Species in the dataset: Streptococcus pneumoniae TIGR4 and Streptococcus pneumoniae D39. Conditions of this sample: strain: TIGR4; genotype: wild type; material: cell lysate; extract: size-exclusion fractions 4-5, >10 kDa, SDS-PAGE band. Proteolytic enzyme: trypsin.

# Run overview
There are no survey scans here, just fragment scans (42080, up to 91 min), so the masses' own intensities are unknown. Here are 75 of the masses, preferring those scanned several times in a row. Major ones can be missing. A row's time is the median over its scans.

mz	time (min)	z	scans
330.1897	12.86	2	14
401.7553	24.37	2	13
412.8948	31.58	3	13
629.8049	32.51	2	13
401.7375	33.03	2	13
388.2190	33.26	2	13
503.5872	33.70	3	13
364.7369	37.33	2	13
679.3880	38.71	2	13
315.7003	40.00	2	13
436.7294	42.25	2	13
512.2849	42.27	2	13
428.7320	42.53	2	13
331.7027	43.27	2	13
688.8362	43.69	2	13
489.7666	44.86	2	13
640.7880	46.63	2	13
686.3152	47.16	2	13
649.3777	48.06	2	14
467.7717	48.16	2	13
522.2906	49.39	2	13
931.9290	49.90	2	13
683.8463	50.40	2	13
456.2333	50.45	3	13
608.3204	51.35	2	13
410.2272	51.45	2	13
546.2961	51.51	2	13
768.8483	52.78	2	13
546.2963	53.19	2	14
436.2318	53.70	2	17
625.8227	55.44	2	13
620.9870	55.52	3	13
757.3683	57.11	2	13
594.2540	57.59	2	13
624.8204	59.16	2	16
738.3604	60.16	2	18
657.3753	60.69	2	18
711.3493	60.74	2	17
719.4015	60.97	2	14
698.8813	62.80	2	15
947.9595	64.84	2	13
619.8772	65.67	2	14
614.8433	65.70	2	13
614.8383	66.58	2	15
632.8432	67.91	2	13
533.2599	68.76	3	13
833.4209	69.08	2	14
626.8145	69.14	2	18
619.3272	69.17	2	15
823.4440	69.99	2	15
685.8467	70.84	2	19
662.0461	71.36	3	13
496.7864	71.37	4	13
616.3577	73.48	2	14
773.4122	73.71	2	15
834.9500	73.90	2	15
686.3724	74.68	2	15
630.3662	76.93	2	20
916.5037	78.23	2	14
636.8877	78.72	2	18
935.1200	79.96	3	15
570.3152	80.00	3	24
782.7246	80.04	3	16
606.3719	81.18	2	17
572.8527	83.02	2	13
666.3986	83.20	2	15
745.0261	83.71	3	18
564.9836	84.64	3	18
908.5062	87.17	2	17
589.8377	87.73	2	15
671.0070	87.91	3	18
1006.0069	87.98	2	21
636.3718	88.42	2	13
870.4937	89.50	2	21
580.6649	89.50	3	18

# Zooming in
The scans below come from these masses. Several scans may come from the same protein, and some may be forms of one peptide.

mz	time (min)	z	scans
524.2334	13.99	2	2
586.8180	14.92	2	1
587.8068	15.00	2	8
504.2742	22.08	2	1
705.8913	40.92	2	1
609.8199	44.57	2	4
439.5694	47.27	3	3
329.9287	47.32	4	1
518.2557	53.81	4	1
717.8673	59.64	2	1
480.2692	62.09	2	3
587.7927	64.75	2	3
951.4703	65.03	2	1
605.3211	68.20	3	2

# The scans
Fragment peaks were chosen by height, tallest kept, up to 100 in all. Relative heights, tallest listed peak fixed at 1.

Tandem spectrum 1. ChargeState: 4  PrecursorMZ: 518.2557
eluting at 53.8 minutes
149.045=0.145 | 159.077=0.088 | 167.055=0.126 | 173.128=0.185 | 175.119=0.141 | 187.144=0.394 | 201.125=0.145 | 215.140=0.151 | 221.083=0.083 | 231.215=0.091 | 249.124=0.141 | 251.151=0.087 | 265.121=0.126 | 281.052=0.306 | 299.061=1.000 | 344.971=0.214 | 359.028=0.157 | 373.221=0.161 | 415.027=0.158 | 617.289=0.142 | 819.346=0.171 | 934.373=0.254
Rank 1: VSIIHTDEKIDSDDEPTR
Confidence: probable, 90%
Next best: none
Protein: Phosphate acyltransferase (plsX, Q97TA6)
Matched peaks:
* 175.119 = y1
* 373.221 = y3
* 617.289 = y5
* 819.346 = y7
* 934.373 = y8

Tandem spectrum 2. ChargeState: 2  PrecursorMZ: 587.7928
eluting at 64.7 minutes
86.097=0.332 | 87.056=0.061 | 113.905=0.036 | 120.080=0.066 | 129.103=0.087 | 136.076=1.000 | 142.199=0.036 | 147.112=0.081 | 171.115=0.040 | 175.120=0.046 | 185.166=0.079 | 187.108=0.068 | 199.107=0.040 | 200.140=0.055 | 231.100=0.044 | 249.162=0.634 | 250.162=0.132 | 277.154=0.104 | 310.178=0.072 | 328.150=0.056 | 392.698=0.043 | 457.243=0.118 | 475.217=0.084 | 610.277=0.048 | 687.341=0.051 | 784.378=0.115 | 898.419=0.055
Rank 1: YLNPTEFYK
Confidence: secure, 99%
Next best: none
Protein: GTP diphosphokinase (relA, A0A0H2ZP47)
Matched peaks:
* 147.112 = y1
* 310.178 = y2
* 457.243 = y3
* 687.341 = y5
* 784.378 = y6
* 392.698 = y6++
* 898.419 = y7
* 277.154 = b2
* 129.103 = y1-H2O
* 249.162 = a2
* 199.107 = internal PT
* 328.150 = internal PTE
* 475.217 = internal PTEF
* 86.097 = Imm-L/I
* 87.056 = Imm-N
* 120.080 = Imm-F
* 136.076 = Imm-Y

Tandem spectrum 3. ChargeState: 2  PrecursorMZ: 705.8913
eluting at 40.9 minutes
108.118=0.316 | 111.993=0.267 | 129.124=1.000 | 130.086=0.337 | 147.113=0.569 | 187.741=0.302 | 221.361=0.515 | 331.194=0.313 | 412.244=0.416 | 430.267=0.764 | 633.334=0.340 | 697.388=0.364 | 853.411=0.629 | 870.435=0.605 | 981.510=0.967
Rank 1: KREFYEKPSVK
Confidence: probable, 90%
Next best: none
Protein: Small ribosomal subunit protein bS21 (rpsU, Q04JT6)
Matched peaks:
* 147.113 = y1
* 430.267 = y4
* 853.411 = b6
* 981.510 = b7
* 130.086 = y1-NH3
* 633.334 = y10-NH3++
* 697.388 = precursor-NH3++

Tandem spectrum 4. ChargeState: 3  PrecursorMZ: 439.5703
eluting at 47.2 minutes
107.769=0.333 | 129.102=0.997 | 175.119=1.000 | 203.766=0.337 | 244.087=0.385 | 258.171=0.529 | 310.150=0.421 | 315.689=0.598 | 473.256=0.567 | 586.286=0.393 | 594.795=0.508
Rank 1: KNESLDDALRR
Confidence: secure, 99%
Next best: none
Protein: Small ribosomal subunit protein bS21 (rpsU, Q04JT6)
Matched peaks:
* 175.119 = y1
* 258.171 = y4++
* 315.689 = y5++
* 473.256 = y8++
* 594.795 = y10++
* 586.286 = y10-NH3++

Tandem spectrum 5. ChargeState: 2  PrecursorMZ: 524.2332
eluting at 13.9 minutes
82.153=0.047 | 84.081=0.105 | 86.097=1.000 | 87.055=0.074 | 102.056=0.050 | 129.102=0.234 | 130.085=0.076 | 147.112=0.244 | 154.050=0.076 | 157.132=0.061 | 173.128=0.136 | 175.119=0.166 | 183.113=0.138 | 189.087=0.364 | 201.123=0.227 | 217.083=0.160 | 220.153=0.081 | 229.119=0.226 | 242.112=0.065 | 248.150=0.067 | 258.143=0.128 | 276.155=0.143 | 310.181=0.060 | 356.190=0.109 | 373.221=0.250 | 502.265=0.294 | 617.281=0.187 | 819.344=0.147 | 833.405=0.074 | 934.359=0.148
Compared with scan 1, this peptide measures about 1022.54 Da lighter. Recurring here: that scan's y1, y3, y5, y7 and y8.
Rank 1: IDSDDEPTR
Confidence: secure, 99%
Next best: none
Protein: Phosphate acyltransferase (plsX, Q97TA6)
Matched peaks:
* 175.119 = y1
* 373.221 = y3
* 502.265 = y4
* 617.281 = y5
* 819.344 = y7
* 934.359 = y8
* 229.119 = b2
* 356.190 = y3-NH3
* 201.123 = a2
* 86.097 = Imm-L/I
* 102.056 = Imm-E

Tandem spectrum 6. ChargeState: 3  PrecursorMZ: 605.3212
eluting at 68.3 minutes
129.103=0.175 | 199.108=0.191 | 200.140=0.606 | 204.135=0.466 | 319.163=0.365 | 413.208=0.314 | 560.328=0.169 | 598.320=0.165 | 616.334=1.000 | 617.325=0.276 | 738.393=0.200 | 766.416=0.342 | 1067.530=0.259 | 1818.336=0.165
Rank 1: NIDRPGLMSTLPTVDGK
Confidence: probable, 90%
Next best: none
Protein: Phosphate acyltransferase (plsX, Q97TA6)
Matched peaks:
* 204.135 = y2
* 319.163 = y3
* 616.334 = y6
* 766.416 = b7
* 129.103 = y1-H2O
* 598.320 = y6-H2O
* 1067.530 = b10-H2O
* 200.140 = a2
* 199.108 = internal PT

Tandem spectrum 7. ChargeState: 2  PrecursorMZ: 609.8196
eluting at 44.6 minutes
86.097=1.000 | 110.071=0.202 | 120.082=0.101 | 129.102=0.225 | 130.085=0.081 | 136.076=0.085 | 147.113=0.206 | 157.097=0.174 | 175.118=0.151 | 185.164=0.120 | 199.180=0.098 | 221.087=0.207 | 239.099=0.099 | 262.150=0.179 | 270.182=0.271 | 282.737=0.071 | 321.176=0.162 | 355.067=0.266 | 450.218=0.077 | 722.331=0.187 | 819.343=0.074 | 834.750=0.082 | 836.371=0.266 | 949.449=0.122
Rank 1: VGLLNNGTESSK
Confidence: secure, 99%
Next best: none
Protein: Phosphate acyltransferase (plsX, Q97TA6)
Matched peaks:
* 147.113 = y1
* 321.176 = y3
* 450.218 = y4
* 722.331 = y7
* 836.371 = y8
* 949.449 = y9
* 157.097 = b2
* 270.182 = b3
* 130.085 = y1-NH3
* 819.343 = y8-NH3
* 129.102 = a2
* 86.097 = Imm-L/I

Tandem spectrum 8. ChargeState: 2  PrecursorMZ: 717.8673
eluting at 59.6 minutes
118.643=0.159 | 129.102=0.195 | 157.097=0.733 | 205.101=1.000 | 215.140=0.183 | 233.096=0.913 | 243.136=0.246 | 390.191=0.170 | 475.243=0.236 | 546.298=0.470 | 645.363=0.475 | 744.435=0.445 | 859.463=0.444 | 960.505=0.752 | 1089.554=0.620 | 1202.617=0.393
Rank 1: TMLETDVVAQTAR
Confidence: secure, 99%
Next best: none
Protein: Phosphate acyltransferase (plsX, Q97TA6)
Matched peaks:
* 546.298 = y5
* 645.363 = y6
* 744.435 = y7
* 859.463 = y8
* 960.505 = y9
* 1089.554 = y10
* 1202.617 = y11
* 233.096 = b2
* 205.101 = a2

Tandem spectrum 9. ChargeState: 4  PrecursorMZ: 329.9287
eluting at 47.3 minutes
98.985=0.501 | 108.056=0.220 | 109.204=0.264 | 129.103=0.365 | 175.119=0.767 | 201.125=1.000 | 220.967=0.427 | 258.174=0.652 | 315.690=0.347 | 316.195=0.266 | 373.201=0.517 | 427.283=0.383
Same neutral mass as scan 4, in a different charge state and at about the same time. The peaks in common include scan 4's y1, y4++ and y5++.
Rank 1: KNESLDDALRR
Confidence: probable, 90%
Next best: none
Protein: Small ribosomal subunit protein bS21 (rpsU, Q04JT6)
Matched peaks:
* 175.119 = y1
* 258.174 = y4++
* 315.690 = y5++
* 373.201 = y6++
* 427.283 = y3-NH3
* 201.125 = internal SL

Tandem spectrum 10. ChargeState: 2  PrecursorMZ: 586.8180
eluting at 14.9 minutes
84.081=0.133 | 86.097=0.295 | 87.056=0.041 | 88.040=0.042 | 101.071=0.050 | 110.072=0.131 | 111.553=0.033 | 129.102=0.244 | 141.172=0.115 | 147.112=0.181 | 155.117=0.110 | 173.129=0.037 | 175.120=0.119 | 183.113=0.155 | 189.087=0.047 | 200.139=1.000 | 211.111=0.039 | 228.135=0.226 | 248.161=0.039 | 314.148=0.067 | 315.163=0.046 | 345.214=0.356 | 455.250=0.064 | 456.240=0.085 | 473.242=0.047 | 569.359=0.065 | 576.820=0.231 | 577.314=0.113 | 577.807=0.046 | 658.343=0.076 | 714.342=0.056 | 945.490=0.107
Rank 1: NISTVNAQPTK
Confidence: secure, 99%
Next best: none
Protein: GTP diphosphokinase (relA, A0A0H2ZP47)
Matched peaks:
* 147.112 = y1
* 248.161 = y2
* 345.214 = y3
* 658.343 = y6
* 945.490 = y9
* 228.135 = b2
* 315.163 = b3
* 129.102 = y1-H2O
* 456.240 = y4-NH3
* 211.111 = b2-NH3
* 87.056 = a1
* 200.139 = a2
* 577.807 = precursor-H2O++
* 189.087 = internal ST
* 84.081 = Imm-K-NH3
* 86.097 = Imm-L/I
* 101.071 = Imm-Q

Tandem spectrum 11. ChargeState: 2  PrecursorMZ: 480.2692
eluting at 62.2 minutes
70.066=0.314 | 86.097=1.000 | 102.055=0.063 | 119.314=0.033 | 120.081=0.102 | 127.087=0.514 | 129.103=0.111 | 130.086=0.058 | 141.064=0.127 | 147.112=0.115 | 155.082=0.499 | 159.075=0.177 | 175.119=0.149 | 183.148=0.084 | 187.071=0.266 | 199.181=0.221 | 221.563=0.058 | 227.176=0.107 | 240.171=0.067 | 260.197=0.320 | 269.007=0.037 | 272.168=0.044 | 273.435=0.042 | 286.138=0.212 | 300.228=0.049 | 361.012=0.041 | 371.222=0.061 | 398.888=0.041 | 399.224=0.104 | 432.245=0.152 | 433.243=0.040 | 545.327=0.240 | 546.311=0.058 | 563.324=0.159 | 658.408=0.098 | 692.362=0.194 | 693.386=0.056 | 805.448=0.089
Rank 1: GPIEFQIR
Confidence: secure, 98%
Next best: none
Protein: GTP diphosphokinase (relA, A0A0H2ZP47)
Matched peaks:
* 175.119 = y1
* 563.324 = y4
* 692.362 = y5
* 805.448 = y6
* 155.082 = b2
* 399.224 = y3-NH3
* 546.311 = y4-NH3
* 127.087 = a2
* 240.171 = a3
* 70.066 = Imm-P
* 86.097 = Imm-L/I
* 102.055 = Imm-E
* 120.081 = Imm-F

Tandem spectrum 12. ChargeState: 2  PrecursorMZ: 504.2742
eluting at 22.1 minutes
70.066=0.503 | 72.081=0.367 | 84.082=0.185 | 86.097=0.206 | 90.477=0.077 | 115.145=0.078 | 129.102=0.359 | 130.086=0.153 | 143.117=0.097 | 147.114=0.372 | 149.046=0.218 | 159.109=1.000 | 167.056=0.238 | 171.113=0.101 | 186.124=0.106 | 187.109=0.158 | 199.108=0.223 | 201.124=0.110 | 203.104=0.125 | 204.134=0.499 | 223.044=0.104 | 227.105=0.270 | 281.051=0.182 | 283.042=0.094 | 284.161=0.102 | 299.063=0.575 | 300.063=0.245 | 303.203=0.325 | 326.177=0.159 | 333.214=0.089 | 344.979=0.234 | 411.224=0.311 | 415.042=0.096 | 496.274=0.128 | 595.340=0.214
Rank 1: SVPEVYSVK
Confidence: secure, 99%
Next best: none
Protein: GTP diphosphokinase (relA, A0A0H2ZP47)
Matched peaks:
* 147.114 = y1
* 333.214 = y3
* 496.274 = y4
* 595.340 = y5
* 411.224 = y7++
* 187.109 = b2
* 284.161 = b3
* 129.102 = y1-H2O
* 130.086 = y1-NH3
* 70.066 = Imm-P
* 72.081 = Imm-V
* 84.082 = Imm-K-NH3

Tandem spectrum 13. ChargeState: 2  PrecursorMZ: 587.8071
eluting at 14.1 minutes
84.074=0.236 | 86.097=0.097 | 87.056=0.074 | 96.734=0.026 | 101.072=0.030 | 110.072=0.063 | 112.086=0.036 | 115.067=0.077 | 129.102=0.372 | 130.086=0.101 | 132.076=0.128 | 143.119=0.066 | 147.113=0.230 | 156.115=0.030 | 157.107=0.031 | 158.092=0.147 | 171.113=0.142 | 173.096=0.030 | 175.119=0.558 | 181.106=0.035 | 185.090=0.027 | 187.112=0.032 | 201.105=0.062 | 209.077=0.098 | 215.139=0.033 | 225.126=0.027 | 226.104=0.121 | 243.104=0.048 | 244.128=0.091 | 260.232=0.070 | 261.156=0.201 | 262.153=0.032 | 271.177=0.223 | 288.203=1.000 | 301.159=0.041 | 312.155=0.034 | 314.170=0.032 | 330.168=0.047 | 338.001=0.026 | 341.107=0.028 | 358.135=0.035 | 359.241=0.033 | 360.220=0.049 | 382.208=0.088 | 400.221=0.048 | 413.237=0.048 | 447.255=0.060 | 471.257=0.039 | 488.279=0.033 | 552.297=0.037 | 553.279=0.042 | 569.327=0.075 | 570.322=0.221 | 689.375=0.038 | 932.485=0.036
Rank 1: NQDKELSVNK
Confidence: secure, 99%
Next best: none
Protein: GTP diphosphokinase (relA, A0A0H2ZP47)
Matched peaks:
* 147.113 = y1
* 261.156 = y2
* 360.220 = y3
* 447.255 = y4
* 689.375 = y6
* 243.104 = b2
* 358.135 = b3
* 129.102 = y1-H2O
* 130.086 = y1-NH3
* 244.128 = y2-NH3
* 341.107 = b3-NH3
* 87.056 = a1
* 86.097 = Imm-L/I
* 101.072 = Imm-Q

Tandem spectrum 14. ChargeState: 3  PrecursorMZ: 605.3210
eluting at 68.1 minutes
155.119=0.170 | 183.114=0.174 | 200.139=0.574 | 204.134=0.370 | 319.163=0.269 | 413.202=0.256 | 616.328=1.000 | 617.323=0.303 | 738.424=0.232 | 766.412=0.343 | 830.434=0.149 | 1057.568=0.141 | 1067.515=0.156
The same precursor as scan 6 and at about the same time. Recurring here: scan 6's b7, y2, y3 and y6.
Rank 1: NIDRPGLMSTLPTVDGK
Confidence: probable, 90%
Next best: none
Protein: Phosphate acyltransferase (plsX, Q97TA6)
Matched peaks:
* 204.134 = y2
* 319.163 = y3
* 616.328 = y6
* 766.412 = b7
* 1067.515 = b10-H2O
* 200.139 = a2
* 738.424 = a7
* 413.202 = internal PTVD

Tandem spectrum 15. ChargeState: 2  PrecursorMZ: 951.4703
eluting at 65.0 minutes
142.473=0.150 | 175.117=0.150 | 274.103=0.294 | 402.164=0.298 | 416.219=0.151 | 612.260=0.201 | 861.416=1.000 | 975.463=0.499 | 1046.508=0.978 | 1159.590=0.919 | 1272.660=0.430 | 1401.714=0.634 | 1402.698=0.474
Rank 1: TGDQVEIIANPNSFGPSR
Confidence: secure, 99%
Next best: none
Protein: GTP diphosphokinase (relA, A0A0H2ZP47)
Matched peaks:
* 175.117 = y1
* 416.219 = y4
* 861.416 = y8
* 975.463 = y9
* 1046.508 = y10
* 1159.590 = y11
* 1272.660 = y12
* 1401.714 = y13
* 274.103 = b3
* 402.164 = b4
* 612.260 = b6-H2O

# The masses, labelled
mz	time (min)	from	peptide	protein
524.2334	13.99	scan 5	IDSDDEPTR	plsX
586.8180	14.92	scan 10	NISTVNAQPTK	relA
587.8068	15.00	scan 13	NQDKELSVNK	relA
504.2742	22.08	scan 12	SVPEVYSVK	relA
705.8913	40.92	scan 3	KREFYEKPSVK	rpsU
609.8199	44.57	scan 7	VGLLNNGTESSK	plsX
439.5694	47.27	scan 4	KNESLDDALRR	rpsU
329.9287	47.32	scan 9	KNESLDDALRR	rpsU
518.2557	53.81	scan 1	VSIIHTDEKIDSDDEPTR	plsX
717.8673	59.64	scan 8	TMLETDVVAQTAR	plsX
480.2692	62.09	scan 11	GPIEFQIR	relA
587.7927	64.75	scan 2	YLNPTEFYK	relA
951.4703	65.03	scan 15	TGDQVEIIANPNSFGPSR	relA
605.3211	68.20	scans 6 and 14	NIDRPGLMSTLPTVDGK	plsX

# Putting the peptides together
- Scans 1, 5, 6, 7, 8 and 14: 5 peptides of Phosphate acyltransferase (plsX, Q97TA6). These scans cover residues 53-70, 117-133, 173-184 and 313-325 of its 330 residues.
- Scans 2, 10, 11, 12, 13 and 15: 6 peptides of GTP diphosphokinase (relA, A0A0H2ZP47). These scans cover residues 194-202, 320-327, 445-462, 483-492, 690-700 and 728-736 of its 740 residues.
- Scans 3, 4 and 9: 2 peptides of Small ribosomal subunit protein bS21 (rpsU, Q04JT6). These scans cover residues 8-18 and 34-44 of its 58 residues.